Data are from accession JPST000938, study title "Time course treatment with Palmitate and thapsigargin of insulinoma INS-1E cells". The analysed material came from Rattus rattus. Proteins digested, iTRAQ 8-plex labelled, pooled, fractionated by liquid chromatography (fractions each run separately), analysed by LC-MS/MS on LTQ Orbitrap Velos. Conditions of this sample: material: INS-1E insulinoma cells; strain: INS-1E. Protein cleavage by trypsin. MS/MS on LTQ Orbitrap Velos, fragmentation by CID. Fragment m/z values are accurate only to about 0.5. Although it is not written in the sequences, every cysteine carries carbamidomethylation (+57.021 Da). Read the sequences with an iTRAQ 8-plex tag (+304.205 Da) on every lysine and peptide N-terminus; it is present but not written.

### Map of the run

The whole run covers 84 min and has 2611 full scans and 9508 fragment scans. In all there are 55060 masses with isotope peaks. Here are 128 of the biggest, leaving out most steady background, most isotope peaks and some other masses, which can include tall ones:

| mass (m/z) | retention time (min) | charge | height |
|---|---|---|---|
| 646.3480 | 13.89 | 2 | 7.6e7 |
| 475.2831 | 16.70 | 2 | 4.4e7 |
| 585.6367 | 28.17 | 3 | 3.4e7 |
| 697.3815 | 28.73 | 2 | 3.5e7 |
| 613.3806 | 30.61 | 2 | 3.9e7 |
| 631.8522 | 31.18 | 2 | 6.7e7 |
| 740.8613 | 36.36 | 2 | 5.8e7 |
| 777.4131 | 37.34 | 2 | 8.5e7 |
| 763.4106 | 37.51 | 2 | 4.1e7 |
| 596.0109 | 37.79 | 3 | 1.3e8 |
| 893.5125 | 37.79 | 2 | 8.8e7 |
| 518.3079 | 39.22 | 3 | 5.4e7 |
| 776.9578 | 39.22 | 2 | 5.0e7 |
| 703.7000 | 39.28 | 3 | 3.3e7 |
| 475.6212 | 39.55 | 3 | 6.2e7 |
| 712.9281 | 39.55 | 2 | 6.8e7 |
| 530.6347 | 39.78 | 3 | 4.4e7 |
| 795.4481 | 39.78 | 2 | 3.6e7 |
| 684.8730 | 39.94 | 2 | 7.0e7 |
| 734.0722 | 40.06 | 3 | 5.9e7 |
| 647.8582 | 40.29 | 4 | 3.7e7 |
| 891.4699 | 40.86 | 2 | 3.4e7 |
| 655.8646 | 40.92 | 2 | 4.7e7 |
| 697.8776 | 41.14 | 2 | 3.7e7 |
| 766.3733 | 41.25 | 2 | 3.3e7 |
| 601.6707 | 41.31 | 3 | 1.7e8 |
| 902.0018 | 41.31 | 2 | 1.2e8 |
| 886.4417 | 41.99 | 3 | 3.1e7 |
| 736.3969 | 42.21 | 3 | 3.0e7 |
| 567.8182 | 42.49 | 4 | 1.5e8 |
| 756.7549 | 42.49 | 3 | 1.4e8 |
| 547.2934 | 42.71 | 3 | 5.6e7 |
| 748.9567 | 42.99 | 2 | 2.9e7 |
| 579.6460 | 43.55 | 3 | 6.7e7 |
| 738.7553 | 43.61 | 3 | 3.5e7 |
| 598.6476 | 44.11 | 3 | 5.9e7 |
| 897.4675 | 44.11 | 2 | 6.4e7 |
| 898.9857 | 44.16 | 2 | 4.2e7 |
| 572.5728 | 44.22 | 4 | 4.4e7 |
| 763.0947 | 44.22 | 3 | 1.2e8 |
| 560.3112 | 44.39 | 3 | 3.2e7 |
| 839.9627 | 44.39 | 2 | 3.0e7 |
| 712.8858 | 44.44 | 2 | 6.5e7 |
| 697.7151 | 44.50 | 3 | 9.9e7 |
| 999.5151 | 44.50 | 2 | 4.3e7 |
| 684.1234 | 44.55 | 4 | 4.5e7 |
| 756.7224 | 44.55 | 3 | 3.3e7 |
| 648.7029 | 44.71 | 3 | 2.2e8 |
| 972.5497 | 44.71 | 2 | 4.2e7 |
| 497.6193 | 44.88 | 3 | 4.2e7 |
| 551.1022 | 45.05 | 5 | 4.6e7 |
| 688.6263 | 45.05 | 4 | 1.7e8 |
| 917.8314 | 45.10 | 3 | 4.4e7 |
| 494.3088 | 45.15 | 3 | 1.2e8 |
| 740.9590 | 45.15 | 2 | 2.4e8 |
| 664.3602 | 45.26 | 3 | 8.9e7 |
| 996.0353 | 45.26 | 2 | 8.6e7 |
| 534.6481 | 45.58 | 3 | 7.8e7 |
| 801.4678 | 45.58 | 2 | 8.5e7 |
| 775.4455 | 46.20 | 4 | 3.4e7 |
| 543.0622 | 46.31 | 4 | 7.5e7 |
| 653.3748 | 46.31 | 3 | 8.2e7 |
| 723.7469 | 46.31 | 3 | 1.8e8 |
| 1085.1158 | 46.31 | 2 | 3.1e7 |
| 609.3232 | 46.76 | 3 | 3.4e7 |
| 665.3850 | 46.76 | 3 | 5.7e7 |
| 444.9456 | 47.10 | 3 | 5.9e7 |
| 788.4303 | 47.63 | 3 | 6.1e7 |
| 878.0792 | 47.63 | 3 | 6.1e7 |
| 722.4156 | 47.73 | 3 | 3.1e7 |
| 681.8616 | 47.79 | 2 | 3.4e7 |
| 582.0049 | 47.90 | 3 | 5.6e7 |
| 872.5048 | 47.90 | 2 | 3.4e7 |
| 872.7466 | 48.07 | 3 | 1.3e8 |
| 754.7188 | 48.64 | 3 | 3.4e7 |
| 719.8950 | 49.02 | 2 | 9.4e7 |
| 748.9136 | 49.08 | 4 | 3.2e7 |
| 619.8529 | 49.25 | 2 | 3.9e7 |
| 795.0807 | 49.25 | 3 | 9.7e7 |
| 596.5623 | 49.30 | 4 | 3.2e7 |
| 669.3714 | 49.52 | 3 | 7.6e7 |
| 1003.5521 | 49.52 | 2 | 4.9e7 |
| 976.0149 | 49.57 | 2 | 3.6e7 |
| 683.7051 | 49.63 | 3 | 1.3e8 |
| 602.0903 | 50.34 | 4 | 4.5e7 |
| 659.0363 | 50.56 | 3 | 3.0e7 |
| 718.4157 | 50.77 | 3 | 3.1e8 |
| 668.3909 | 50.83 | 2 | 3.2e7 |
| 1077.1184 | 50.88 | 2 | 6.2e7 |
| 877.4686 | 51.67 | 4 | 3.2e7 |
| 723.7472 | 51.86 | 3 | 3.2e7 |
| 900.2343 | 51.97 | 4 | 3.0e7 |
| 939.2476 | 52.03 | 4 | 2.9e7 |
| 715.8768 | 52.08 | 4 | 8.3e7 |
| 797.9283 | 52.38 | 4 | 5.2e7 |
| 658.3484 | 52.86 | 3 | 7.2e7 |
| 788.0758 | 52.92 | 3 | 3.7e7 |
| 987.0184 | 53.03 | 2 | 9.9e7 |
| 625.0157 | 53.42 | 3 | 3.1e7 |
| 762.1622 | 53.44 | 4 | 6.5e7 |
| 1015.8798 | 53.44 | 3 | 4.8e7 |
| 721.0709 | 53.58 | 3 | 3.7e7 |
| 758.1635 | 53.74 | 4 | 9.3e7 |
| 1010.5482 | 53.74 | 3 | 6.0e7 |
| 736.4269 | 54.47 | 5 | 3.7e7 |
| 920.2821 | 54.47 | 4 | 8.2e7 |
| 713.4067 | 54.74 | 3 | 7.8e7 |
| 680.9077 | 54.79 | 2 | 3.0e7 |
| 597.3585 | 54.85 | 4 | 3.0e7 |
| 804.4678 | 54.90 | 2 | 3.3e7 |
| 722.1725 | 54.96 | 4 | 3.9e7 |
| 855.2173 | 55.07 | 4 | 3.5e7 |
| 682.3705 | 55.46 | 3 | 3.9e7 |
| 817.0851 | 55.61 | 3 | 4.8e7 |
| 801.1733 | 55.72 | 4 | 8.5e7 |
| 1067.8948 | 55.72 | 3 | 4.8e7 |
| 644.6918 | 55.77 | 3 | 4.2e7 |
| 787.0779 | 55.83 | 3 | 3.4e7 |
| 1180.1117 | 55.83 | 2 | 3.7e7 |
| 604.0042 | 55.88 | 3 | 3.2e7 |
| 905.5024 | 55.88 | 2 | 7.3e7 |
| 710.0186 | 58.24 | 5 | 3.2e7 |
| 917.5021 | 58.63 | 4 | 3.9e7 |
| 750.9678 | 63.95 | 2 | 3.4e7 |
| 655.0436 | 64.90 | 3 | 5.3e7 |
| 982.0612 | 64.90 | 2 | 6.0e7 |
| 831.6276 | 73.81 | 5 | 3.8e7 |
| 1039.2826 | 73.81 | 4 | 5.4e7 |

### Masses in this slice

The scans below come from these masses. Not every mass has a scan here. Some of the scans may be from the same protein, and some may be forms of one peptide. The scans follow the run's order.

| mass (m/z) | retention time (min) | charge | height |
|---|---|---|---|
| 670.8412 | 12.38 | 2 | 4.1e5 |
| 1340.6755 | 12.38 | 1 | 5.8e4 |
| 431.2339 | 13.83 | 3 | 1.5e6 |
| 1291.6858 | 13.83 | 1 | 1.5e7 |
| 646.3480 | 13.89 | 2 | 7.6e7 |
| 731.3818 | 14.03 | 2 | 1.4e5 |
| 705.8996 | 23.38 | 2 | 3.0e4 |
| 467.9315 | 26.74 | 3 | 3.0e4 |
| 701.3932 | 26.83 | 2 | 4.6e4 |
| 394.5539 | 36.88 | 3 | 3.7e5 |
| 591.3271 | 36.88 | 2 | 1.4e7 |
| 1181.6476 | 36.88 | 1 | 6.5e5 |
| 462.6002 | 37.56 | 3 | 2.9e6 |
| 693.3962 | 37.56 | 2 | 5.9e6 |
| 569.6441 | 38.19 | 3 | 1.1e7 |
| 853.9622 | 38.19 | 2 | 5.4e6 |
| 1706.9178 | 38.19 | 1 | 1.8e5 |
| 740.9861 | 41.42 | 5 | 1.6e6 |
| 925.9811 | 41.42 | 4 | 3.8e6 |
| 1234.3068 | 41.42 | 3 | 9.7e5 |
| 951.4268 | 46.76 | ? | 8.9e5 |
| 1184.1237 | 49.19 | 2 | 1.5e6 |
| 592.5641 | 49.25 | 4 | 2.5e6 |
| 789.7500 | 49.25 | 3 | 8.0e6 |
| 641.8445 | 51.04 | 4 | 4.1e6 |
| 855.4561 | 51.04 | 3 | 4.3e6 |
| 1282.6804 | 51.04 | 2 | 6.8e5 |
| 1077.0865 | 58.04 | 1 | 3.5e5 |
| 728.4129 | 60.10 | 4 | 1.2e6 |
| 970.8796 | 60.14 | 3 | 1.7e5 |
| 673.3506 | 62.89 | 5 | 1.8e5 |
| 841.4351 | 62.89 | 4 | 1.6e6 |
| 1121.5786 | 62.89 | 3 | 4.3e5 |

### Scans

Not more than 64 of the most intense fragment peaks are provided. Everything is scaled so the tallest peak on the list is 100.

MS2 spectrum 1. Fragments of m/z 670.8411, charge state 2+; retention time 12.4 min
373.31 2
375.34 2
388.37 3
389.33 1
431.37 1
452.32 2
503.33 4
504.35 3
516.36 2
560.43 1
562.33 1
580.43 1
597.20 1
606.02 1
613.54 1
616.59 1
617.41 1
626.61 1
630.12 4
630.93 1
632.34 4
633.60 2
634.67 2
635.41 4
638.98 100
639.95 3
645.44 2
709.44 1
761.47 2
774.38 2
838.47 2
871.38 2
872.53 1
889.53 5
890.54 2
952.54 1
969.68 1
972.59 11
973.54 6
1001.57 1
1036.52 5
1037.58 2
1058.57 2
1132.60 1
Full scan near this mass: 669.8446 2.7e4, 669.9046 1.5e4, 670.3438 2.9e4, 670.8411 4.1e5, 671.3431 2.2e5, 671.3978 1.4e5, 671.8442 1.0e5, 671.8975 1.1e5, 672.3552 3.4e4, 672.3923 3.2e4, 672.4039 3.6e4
Fragment matches: [(503.33, "y4"), (632.34, "y5"), (889.53, "y7"), (838.47, "b4"), (890.54, "y7+i")]
Best match: M[Oxidation]QEENITR [probable]

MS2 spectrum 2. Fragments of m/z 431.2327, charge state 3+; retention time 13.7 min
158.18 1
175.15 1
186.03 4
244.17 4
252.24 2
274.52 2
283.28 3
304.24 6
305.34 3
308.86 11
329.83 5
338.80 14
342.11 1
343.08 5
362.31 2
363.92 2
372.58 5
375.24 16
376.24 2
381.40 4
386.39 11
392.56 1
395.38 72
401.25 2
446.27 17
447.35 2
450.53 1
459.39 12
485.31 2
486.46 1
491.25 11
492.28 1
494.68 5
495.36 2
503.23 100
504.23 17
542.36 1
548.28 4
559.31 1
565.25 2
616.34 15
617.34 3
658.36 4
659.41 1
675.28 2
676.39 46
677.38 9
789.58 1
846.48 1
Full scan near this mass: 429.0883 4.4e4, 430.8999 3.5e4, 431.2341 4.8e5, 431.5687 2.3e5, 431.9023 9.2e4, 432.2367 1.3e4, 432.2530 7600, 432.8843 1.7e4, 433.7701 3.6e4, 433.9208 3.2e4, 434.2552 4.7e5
Fragment matches: [(304.24, "y2"), (375.24, "y3"), (446.27, "y4"), (503.23, "y5"), (252.24, "y5(2+)"), (616.34, "y6"), (308.86, "y6(2+)"), (372.58, "y7(2+)"), (362.31, "b1"), (491.25, "b2"), (548.28, "b3"), (676.39, "b4"), (338.80, "b4(2+)"), (395.38, "b5(2+)"), (846.48, "b6"), (459.39, "b7(2+)"), (658.36, "b4-H2O"), (386.39, "b5-H2O(2+)"), (376.24, "y3+i"), (447.35, "y4+i"), (492.28, "b2+i"), (504.23, "y5+i"), (617.34, "y6+i"), (659.41, "b4-H2O+i"), (677.38, "b4+i")]
Best match: GEGQLGAAER [confident]

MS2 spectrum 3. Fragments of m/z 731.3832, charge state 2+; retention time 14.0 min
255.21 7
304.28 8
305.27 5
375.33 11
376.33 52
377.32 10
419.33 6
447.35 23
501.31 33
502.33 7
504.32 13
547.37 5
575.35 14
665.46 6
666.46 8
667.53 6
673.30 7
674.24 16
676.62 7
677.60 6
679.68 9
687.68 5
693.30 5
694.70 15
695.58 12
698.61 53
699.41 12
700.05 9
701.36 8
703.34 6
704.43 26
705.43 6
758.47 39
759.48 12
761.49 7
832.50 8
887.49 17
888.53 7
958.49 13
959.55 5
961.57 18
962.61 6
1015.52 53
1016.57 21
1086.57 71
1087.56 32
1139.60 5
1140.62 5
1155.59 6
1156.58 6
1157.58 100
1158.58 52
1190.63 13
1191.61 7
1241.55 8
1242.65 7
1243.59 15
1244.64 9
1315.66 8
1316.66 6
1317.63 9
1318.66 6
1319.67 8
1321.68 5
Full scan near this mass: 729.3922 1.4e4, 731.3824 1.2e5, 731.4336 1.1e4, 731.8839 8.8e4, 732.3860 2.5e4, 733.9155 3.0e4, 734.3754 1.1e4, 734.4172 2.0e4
Fragment matches: [(501.31, "y5"), (701.36, "y7"), (758.47, "y8"), (887.49, "y9"), (958.49, "y10"), (1015.52, "y11"), (1086.57, "y12"), (376.33, "b1"), (447.35, "b2"), (504.32, "b3"), (575.35, "b4"), (704.43, "b5"), (761.49, "b6"), (832.50, "b7"), (961.57, "b8"), (1190.63, "b11"), (255.21, "y2-NH3"), (419.33, "a2"), (547.37, "a4"), (377.32, "b1+i"), (502.33, "y5+i"), (705.43, "b5+i"), (759.48, "y8+i"), (888.53, "y9+i"), (959.55, "y10+i"), (962.61, "b8+i"), (1016.57, "y11+i"), (1087.56, "y12+i"), (1191.61, "b11+i")]
Best match: AAGAEGAESAAPR [confident]

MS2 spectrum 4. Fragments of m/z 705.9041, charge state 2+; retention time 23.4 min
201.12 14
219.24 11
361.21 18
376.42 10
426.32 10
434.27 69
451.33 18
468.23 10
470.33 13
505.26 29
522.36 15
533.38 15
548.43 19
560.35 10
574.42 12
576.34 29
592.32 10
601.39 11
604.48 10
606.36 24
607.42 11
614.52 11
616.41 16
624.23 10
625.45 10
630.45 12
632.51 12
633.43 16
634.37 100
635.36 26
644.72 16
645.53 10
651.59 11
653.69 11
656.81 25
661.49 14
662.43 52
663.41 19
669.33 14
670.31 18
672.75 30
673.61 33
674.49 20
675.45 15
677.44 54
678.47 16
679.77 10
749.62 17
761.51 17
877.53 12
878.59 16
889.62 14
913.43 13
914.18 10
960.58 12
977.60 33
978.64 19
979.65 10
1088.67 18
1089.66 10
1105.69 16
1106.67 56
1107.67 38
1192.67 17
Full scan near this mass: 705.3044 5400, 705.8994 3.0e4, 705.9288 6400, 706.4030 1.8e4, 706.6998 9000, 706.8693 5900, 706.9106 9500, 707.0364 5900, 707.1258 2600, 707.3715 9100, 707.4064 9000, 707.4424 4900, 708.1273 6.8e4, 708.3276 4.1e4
Fragment matches: no ion series assigned
Best match: not identified

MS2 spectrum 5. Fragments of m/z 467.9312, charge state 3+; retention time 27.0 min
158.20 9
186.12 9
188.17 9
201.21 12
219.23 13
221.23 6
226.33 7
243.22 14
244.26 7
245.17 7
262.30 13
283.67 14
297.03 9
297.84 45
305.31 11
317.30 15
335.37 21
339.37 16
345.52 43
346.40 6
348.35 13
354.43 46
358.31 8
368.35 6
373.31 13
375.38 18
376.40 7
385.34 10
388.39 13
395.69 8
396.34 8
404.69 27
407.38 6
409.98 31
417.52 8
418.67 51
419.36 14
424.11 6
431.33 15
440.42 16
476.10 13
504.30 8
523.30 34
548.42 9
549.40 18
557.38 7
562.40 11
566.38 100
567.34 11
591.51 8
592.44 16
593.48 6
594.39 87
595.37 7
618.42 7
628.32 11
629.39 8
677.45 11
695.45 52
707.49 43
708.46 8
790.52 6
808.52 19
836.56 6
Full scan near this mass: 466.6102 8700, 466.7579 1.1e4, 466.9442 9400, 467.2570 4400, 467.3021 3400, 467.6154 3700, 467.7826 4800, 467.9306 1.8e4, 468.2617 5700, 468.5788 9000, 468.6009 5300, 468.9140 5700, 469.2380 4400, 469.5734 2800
Fragment matches: [(226.33, "y1(2+)"), (566.38, "y2"), (695.45, "y3"), (348.35, "y3(2+)"), (808.52, "y4"), (404.69, "y4(2+)"), (440.42, "y5(2+)"), (523.30, "b2"), (594.39, "b3"), (297.84, "b3(2+)"), (707.49, "b4"), (354.43, "b4(2+)"), (836.56, "b5"), (418.67, "b5(2+)"), (548.42, "y2-H2O"), (549.40, "y2-NH3"), (677.45, "y3-H2O"), (790.52, "y4-H2O"), (431.33, "y5-H2O(2+)"), (345.52, "b4-H2O(2+)"), (409.98, "b5-H2O(2+)"), (476.10, "y6(2+) or b6(2+)"), (567.34, "y2+i"), (595.37, "b3+i"), (708.46, "b4+i")]
Best match: M[Oxidation]AALEDK [confident]

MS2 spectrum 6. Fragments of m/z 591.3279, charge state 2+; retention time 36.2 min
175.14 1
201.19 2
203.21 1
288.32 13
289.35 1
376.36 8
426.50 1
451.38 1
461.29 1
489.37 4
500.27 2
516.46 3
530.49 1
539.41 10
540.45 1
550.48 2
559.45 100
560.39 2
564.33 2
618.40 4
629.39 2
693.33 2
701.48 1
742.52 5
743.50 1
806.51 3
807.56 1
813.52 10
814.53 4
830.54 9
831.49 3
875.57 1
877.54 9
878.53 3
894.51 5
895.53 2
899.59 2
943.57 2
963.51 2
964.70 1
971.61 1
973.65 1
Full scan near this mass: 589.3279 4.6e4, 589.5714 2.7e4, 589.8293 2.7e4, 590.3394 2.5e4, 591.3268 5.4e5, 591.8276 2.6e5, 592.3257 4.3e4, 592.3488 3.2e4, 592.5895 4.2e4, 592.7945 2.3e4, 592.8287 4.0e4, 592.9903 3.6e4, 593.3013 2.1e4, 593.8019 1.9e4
Fragment matches: [(175.14, "y1"), (288.32, "y2"), (564.33, "y4"), (693.33, "y5"), (806.51, "y6"), (376.36, "b1"), (489.37, "b2"), (618.40, "b3"), (894.51, "b5"), (807.56, "y6+i"), (895.53, "b5+i")]
Best match: AIEM[Oxidation]ELR [probable]

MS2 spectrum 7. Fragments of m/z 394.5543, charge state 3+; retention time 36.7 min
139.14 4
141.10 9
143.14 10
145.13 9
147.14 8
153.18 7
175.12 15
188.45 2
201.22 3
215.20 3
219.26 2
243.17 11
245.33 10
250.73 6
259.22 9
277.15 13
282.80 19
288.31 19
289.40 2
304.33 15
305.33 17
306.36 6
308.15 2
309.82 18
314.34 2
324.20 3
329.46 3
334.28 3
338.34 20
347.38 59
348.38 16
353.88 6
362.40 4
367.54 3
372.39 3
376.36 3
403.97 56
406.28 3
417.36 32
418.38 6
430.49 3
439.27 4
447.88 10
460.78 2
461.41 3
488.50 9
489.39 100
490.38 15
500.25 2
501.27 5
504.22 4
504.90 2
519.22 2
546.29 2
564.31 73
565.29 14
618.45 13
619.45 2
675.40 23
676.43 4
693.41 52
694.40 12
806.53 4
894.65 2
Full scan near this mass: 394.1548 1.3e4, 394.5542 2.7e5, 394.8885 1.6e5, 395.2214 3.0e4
Same neutral mass as scan 6, at another charge. Recurring here: that scan's b2, b3, b5, y1, y2, y4, y5 and y6.
Fragment matches: [(175.12, "y1"), (288.31, "y2"), (417.36, "y3"), (564.31, "y4"), (282.80, "y4(2+)"), (693.41, "y5"), (347.38, "y5(2+)"), (806.53, "y6"), (403.97, "y6(2+)"), (376.36, "b1"), (489.39, "b2"), (245.33, "b2(2+)"), (618.45, "b3"), (309.82, "b3(2+)"), (894.65, "b5"), (447.88, "b5(2+)"), (546.29, "y4-H2O"), (675.40, "y5-H2O"), (338.34, "y5-H2O(2+)"), (461.41, "a2"), (418.38, "y3+i"), (490.38, "b2+i"), (565.29, "y4+i"), (619.45, "b3+i"), (676.43, "y5-H2O+i"), (694.40, "y5+i")]
Best match: AIEM[Oxidation]ELR [confident]

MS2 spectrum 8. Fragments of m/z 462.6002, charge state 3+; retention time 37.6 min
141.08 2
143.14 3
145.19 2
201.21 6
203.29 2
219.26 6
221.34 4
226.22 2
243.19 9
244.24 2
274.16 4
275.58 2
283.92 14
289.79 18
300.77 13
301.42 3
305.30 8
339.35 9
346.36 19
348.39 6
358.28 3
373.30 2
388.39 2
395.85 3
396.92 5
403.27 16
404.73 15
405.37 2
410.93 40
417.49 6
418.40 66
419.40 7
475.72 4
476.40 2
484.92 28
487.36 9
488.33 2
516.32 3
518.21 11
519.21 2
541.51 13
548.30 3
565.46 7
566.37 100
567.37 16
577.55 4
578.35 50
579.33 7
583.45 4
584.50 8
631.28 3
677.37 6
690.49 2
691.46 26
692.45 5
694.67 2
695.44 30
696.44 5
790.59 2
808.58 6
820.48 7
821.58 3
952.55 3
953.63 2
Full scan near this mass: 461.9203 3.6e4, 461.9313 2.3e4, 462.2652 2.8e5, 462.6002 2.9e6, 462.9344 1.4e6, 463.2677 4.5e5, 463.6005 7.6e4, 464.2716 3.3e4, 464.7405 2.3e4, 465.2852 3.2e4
Compared with scan 5, the neutral mass is about 15.99 Da lighter. Shared peaks include that scan's y1(2+), y2, y3, y4 and y4(2+). Moved by the same mass, divided by the ion's charge: that scan's b3 to 578.35, b3(2+) to 289.79, b4 to 691.46, b4(2+) to 346.36, b5 to 820.48.
Fragment matches: [(226.22, "y1(2+)"), (566.37, "y2"), (283.92, "y2(2+)"), (695.44, "y3"), (808.58, "y4"), (404.73, "y4(2+)"), (475.72, "y6(2+)"), (578.35, "b3"), (289.79, "b3(2+)"), (691.46, "b4"), (346.36, "b4(2+)"), (820.48, "b5"), (410.93, "b5(2+)"), (677.37, "y3-H2O"), (567.37, "y2+i"), (579.33, "b3+i"), (692.45, "b4+i"), (696.44, "y3+i"), (821.58, "b5+i")]
Best match: MAALEDK [confident]

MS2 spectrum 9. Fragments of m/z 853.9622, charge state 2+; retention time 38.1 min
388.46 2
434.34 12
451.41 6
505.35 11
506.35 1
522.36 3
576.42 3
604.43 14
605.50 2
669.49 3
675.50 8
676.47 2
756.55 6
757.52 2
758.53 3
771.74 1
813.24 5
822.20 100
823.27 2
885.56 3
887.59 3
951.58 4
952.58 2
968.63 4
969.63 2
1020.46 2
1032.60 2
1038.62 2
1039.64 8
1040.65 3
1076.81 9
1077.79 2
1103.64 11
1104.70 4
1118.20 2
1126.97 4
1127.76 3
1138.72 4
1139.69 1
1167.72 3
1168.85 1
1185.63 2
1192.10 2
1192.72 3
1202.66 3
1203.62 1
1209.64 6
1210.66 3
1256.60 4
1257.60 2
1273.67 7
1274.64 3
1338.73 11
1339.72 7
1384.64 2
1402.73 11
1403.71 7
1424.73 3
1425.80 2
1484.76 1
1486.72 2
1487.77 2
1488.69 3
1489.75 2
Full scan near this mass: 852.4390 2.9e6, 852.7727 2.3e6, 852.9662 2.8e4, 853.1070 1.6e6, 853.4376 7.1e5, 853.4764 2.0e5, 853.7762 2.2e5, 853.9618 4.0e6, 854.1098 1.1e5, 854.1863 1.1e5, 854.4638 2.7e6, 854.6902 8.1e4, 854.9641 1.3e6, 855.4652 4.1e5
Fragment matches: [(451.41, "y1"), (522.36, "y2"), (669.49, "y3"), (756.55, "y4"), (885.56, "y5"), (1032.60, "y6"), (1103.64, "y7"), (1202.66, "y8"), (1273.67, "y9"), (434.34, "b1"), (505.35, "b2"), (604.43, "b3"), (675.50, "b4"), (951.58, "b6"), (1038.62, "b7"), (1256.60, "b9"), (1167.72, "b8-H2O"), (576.42, "a3"), (506.35, "b2+i"), (605.50, "b3+i"), (676.47, "b4+i"), (757.52, "y4+i"), (952.58, "b6+i"), (1104.70, "y7+i"), (1168.85, "b8-H2O+i"), (1203.62, "y8+i"), (1257.60, "b9+i"), (1274.64, "y9+i")]
Best match: EAVAM[Oxidation]ESFAK [confident]

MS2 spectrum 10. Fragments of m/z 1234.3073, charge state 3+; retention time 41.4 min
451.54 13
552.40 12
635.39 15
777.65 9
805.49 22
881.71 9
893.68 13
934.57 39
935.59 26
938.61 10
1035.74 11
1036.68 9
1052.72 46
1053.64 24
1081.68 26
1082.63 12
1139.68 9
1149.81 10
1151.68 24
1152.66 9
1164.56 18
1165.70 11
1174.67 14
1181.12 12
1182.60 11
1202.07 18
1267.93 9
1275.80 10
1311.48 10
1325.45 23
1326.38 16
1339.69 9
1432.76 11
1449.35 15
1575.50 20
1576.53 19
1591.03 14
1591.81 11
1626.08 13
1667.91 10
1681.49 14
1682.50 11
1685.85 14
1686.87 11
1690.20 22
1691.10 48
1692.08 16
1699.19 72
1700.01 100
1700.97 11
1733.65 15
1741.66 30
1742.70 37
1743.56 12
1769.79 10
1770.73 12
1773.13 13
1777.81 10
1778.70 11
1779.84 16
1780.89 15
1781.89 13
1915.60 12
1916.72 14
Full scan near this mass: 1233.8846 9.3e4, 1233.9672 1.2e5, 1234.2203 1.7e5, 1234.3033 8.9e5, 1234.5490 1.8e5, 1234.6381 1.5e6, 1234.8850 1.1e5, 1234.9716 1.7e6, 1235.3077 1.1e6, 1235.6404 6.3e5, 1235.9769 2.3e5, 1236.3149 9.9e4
Fragment matches: [(451.54, "y1"), (552.40, "y2"), (881.71, "y5"), (938.61, "y6"), (1052.72, "y7"), (1151.68, "y8"), (1591.03, "y25(2+)"), (635.39, "b3"), (805.49, "b5"), (934.57, "b6"), (1081.68, "b7"), (1182.60, "b8"), (1685.85, "b14"), (1275.80, "b19(2+)"), (1325.45, "b20(2+)"), (1575.50, "b25(2+)"), (1626.08, "b26(2+)"), (1339.69, "b10-NH3"), (935.59, "b6+i"), (1082.63, "b7+i"), (1152.66, "y8+i"), (1686.87, "b14+i")]
Best match: SENGLEFTSSGSANTETTKVNGSLETK [confident]

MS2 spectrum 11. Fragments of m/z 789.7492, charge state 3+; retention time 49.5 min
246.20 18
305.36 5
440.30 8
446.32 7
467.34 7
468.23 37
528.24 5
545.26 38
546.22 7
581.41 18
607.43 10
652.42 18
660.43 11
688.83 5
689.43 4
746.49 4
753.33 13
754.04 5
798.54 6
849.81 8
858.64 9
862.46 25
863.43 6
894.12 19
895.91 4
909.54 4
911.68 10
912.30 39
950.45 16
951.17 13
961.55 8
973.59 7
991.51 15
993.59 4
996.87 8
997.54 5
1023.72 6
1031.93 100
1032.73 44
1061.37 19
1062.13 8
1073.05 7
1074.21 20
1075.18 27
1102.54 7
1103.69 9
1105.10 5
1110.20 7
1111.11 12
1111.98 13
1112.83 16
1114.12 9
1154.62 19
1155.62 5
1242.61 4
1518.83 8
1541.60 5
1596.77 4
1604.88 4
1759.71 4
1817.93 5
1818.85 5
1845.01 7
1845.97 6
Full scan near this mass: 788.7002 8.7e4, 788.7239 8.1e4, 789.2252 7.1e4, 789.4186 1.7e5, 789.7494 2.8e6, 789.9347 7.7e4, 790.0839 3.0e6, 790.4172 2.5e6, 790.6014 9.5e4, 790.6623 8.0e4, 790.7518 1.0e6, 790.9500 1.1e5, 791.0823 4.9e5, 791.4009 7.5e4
Fragment matches: [(246.20, "y2"), (446.32, "y4"), (545.26, "y5"), (660.43, "y6"), (862.46, "y7"), (991.51, "y8"), (1154.62, "y9"), (858.64, "y11(2+)"), (894.12, "y12(2+)"), (950.45, "y13(2+)"), (468.23, "b1"), (581.41, "b2"), (652.42, "b3"), (607.43, "b5(2+)"), (753.33, "b7(2+)"), (912.30, "b9(2+)"), (961.55, "b10(2+)"), (996.87, "b11(2+)"), (1061.37, "b12(2+)"), (528.24, "y5-NH3"), (973.59, "y8-H2O"), (440.30, "a1"), (546.22, "y5+i"), (863.43, "y7+i"), (1155.62, "y9+i")]
Best match: YLAEKYEW[Oxidation]DVAEAR [probable]

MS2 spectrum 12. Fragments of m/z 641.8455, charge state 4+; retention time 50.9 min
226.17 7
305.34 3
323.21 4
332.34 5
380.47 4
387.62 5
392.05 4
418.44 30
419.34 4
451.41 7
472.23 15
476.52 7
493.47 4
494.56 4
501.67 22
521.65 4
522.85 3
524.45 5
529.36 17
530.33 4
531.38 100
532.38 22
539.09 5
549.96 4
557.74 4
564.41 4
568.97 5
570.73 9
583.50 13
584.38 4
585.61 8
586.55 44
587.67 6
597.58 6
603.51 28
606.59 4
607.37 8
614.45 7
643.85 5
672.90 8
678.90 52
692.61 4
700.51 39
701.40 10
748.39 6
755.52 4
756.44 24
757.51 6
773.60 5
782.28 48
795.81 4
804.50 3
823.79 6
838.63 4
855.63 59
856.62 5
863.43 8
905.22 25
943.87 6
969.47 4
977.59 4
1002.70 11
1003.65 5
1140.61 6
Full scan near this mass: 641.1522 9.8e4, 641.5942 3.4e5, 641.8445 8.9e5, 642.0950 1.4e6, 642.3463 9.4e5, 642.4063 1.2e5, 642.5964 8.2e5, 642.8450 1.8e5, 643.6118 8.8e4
Fragment matches: [(451.41, "y1"), (586.55, "y7(2+)"), (643.85, "y8(2+)"), (700.51, "y9(2+)"), (782.28, "y10(2+)"), (570.73, "y11(3+)"), (905.22, "y12(2+)"), (678.90, "y14(3+)"), (418.44, "b1"), (531.38, "b2"), (756.44, "b4"), (1002.70, "b6"), (583.50, "b7(2+)"), (672.90, "y14-H2O(3+)"), (838.63, "b5-NH3"), (855.63, "b5 or y11(2+)"), (419.34, "b1+i"), (532.38, "b2+i"), (757.51, "b4+i"), (1003.65, "b6+i")]
Best match: LLPQVM[Oxidation]YLDGYDRDNK [confident]

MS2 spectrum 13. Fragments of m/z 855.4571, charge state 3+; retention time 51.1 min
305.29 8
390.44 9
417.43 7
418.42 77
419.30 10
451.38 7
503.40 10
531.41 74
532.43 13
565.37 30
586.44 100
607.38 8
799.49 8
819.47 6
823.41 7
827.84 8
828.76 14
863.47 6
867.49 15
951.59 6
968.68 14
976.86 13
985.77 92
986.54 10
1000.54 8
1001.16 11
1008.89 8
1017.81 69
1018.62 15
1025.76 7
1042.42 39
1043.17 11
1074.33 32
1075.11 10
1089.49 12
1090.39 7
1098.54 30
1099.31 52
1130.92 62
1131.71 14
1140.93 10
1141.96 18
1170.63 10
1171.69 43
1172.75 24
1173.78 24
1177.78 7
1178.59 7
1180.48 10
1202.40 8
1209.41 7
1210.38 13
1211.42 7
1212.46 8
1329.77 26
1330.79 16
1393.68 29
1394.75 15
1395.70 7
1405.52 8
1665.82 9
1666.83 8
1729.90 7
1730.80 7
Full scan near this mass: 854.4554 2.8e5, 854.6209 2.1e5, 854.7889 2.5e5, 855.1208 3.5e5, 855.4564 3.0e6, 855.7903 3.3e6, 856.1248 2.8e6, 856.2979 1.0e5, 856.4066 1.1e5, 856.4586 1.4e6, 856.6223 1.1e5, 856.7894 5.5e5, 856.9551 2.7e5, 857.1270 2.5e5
Same neutral mass as scan 12, at another charge and at about the same time. The peaks in common include that scan's b1, b2, y1 and y7(2+).
Fragment matches: [(451.38, "y1"), (565.37, "y2"), (951.59, "y5"), (1171.69, "y7"), (586.44, "y7(2+)"), (1017.81, "y14(2+)"), (1074.33, "y15(2+)"), (418.42, "b1"), (531.41, "b2"), (1393.68, "b9"), (1000.54, "b14(2+)"), (819.47, "y4-NH3"), (390.44, "a1"), (503.40, "a2"), (419.30, "b1+i"), (532.43, "b2+i"), (1172.75, "y7+i"), (1394.75, "b9+i")]
Best match: LLPQVM[Oxidation]YLDGYDRDNK [probable]

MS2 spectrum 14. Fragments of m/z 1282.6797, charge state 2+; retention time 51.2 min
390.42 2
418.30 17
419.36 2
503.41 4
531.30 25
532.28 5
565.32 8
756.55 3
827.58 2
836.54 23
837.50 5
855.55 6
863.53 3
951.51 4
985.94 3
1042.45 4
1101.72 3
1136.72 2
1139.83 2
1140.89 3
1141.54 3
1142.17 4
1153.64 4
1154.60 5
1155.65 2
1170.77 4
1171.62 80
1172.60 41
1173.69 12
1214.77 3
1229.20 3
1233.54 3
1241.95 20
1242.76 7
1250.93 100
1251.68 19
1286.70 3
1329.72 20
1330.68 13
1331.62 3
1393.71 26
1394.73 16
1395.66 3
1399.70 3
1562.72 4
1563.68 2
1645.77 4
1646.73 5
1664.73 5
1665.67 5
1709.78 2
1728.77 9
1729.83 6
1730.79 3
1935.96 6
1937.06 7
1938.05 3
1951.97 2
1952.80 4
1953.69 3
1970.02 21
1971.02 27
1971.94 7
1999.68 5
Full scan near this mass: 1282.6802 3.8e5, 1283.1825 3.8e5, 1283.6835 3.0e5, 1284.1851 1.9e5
Same neutral mass as scan 13, at another charge and at about the same time. Recurring here: that scan's b1, b2, b9, y2, y5 and y7.
Fragment matches: [(565.32, "y2"), (836.54, "y4"), (951.51, "y5"), (1171.62, "y7"), (1286.70, "y8"), (1399.70, "y9"), (1562.72, "y10"), (1709.78, "y11"), (418.30, "b1"), (531.30, "b2"), (756.55, "b4"), (855.55, "b5"), (1393.71, "b9"), (1728.77, "b12"), (1153.64, "y7-H2O"), (1154.60, "y7-NH3"), (390.42, "a1"), (503.41, "a2"), (827.58, "a5"), (419.36, "b1+i"), (532.28, "b2+i"), (1155.65, "y7-NH3+i"), (1172.60, "y7+i"), (1394.73, "b9+i"), (1563.68, "y10+i"), (1729.83, "b12+i")]
Best match: LLPQVM[Oxidation]YLDGYDRDNK [confident]

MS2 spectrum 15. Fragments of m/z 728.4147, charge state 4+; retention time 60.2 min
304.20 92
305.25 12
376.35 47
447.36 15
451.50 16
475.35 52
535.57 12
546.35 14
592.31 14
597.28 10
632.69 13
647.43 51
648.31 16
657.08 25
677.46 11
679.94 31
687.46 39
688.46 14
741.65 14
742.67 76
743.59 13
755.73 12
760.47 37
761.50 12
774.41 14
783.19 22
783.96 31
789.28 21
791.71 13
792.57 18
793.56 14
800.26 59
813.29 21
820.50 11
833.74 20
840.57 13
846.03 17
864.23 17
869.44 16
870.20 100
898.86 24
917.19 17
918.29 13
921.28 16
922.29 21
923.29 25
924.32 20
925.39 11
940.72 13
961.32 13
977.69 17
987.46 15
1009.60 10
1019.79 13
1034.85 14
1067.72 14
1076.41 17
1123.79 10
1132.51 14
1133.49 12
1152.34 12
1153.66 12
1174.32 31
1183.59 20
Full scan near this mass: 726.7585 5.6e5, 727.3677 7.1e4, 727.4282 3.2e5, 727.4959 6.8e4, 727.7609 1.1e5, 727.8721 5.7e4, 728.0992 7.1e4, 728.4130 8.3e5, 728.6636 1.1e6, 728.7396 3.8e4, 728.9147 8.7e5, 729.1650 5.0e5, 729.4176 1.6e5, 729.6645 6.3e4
Fragment matches: [(304.20, "y2"), (546.35, "y4"), (647.43, "y5"), (760.47, "y6"), (987.46, "y8"), (742.67, "y12(2+)"), (800.26, "y13(2+)"), (921.28, "y15(2+)"), (977.69, "y16(2+)"), (1034.85, "y17(2+)"), (376.35, "b1"), (475.35, "b2"), (687.46, "b4"), (657.08, "b9(2+)"), (792.57, "b11(2+)"), (898.86, "b13(2+)"), (1019.79, "b15(2+)"), (1076.41, "b16(2+)"), (870.20, "b20(3+)"), (1123.79, "b17-H2O(2+)"), (1174.32, "b18-H2O(2+)"), (447.36, "a2"), (648.31, "y5+i"), (688.46, "b4+i"), (761.50, "y6+i")]
Best match: AVPDRNLLEDRVLQNLLTIEER [confident]

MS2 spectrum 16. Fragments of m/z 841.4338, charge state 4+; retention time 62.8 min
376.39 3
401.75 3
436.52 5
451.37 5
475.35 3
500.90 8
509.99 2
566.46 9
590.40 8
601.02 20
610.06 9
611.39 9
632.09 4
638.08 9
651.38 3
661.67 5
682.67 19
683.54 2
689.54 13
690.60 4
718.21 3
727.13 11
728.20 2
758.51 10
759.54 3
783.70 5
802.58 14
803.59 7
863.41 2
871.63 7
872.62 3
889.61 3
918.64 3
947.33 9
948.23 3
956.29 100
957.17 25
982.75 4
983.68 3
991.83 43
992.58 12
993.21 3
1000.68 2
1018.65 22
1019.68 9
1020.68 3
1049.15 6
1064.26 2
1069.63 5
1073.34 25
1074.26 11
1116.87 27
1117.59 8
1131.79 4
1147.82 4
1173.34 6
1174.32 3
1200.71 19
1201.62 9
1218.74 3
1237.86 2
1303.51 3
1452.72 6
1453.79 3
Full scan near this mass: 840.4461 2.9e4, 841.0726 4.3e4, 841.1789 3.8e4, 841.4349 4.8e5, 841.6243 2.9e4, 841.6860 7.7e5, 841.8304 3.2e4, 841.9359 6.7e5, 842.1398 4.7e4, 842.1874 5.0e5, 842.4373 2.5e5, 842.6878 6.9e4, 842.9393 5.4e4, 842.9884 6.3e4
Fragment matches: [(451.37, "y1"), (611.39, "y2"), (758.51, "y3"), (1069.63, "y6"), (956.29, "y13(2+)"), (638.08, "y13(3+)"), (991.83, "y14(2+)"), (1073.34, "y15(2+)"), (1116.87, "y16(2+)"), (1173.34, "y17(2+)"), (376.39, "b1"), (475.35, "b2"), (590.40, "b3"), (689.54, "b4"), (802.58, "b5"), (889.61, "b6"), (1018.65, "b7"), (1131.79, "b8"), (566.46, "b8(2+)"), (1218.74, "b9"), (610.06, "b9(2+)"), (1452.72, "b11"), (727.13, "b11(2+)"), (1147.82, "b18(2+)"), (1000.68, "b7-H2O"), (1200.71, "b9-H2O"), (690.60, "b4+i"), (759.54, "y3+i"), (803.59, "b5+i"), (1019.68, "b7+i"), (1201.62, "b9-H2O+i"), (1453.79, "b11+i")]
Best match: AVDVLSELSYAPM[Oxidation]TPDHFPTLFCK [confident]

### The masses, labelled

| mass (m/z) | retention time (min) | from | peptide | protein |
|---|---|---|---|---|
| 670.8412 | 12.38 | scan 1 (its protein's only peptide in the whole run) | M[Oxidation]QEENITR | Polr2e (rests on one peptide) |
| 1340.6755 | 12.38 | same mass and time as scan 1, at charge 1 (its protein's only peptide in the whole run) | M[Oxidation]QEENITR | Polr2e (rests on one peptide) |
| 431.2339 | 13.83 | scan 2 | GEGQLGAAER | Eef2 |
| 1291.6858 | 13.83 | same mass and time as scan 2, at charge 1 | GEGQLGAAER | Eef2 |
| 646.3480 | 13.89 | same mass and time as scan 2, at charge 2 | GEGQLGAAER | Eef2 |
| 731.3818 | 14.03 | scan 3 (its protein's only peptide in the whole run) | AAGAEGAESAAPR | Nhsl3 (rests on one peptide) |
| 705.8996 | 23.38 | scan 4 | not assigned | - |
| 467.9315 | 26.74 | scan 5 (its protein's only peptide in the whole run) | M[Oxidation]AALEDK | Ppfia1 (rests on one peptide) |
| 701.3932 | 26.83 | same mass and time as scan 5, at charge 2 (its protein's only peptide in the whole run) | M[Oxidation]AALEDK | Ppfia1 (rests on one peptide) |
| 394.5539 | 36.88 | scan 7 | AIEM[Oxidation]ELR | Dctn1 |
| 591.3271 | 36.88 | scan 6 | AIEM[Oxidation]ELR | Dctn1 |
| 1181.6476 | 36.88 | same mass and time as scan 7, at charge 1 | AIEM[Oxidation]ELR | Dctn1 |
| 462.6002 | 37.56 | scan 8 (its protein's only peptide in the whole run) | MAALEDK | Ppfia1 (rests on one peptide) |
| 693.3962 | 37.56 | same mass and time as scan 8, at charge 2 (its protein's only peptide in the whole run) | MAALEDK | Ppfia1 (rests on one peptide) |
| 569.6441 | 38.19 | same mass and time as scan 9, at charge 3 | EAVAM[Oxidation]ESFAK | Cct2 |
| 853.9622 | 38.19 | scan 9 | EAVAM[Oxidation]ESFAK | Cct2 |
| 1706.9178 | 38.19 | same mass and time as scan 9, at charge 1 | EAVAM[Oxidation]ESFAK | Cct2 |
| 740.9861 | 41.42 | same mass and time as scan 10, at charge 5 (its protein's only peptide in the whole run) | SENGLEFTSSGSANTETTKVNGSLETK | Vdac1 (rests on one peptide) |
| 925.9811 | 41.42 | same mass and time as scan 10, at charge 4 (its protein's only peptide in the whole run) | SENGLEFTSSGSANTETTKVNGSLETK | Vdac1 (rests on one peptide) |
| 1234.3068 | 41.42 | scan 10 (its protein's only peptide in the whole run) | SENGLEFTSSGSANTETTKVNGSLETK | Vdac1 (rests on one peptide) |
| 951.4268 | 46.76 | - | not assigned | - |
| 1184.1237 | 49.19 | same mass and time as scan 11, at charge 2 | YLAEKYEW[Oxidation]DVAEAR | Eef2 |
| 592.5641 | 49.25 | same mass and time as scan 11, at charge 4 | YLAEKYEW[Oxidation]DVAEAR | Eef2 |
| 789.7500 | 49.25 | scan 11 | YLAEKYEW[Oxidation]DVAEAR | Eef2 |
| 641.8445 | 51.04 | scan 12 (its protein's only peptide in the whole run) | LLPQVM[Oxidation]YLDGYDRDNK | Anp32a (rests on one peptide) |
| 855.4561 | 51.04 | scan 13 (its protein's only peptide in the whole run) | LLPQVM[Oxidation]YLDGYDRDNK | Anp32a (rests on one peptide) |
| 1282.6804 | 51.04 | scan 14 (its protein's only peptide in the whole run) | LLPQVM[Oxidation]YLDGYDRDNK | Anp32a (rests on one peptide) |
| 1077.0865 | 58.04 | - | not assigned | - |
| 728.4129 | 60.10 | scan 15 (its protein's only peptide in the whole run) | AVPDRNLLEDRVLQNLLTIEER | Ccnd2 (rests on one peptide) |
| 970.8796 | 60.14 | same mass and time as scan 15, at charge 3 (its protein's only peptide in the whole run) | AVPDRNLLEDRVLQNLLTIEER | Ccnd2 (rests on one peptide) |
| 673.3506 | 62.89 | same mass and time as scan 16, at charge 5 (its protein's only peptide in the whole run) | AVDVLSELSYAPM[Oxidation]TPDHFPTLFCK | Pdpr (rests on one peptide) |
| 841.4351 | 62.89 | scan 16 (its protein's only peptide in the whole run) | AVDVLSELSYAPM[Oxidation]TPDHFPTLFCK | Pdpr (rests on one peptide) |
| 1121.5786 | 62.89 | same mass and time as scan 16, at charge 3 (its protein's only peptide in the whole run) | AVDVLSELSYAPM[Oxidation]TPDHFPTLFCK | Pdpr (rests on one peptide) |

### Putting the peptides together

- Scans 2 and 11: 2 peptides of Elongation factor 2 (Eef2, P05197, Rattus norvegicus). These scans cover residues 240-249 and 634-647 of its 858 residues.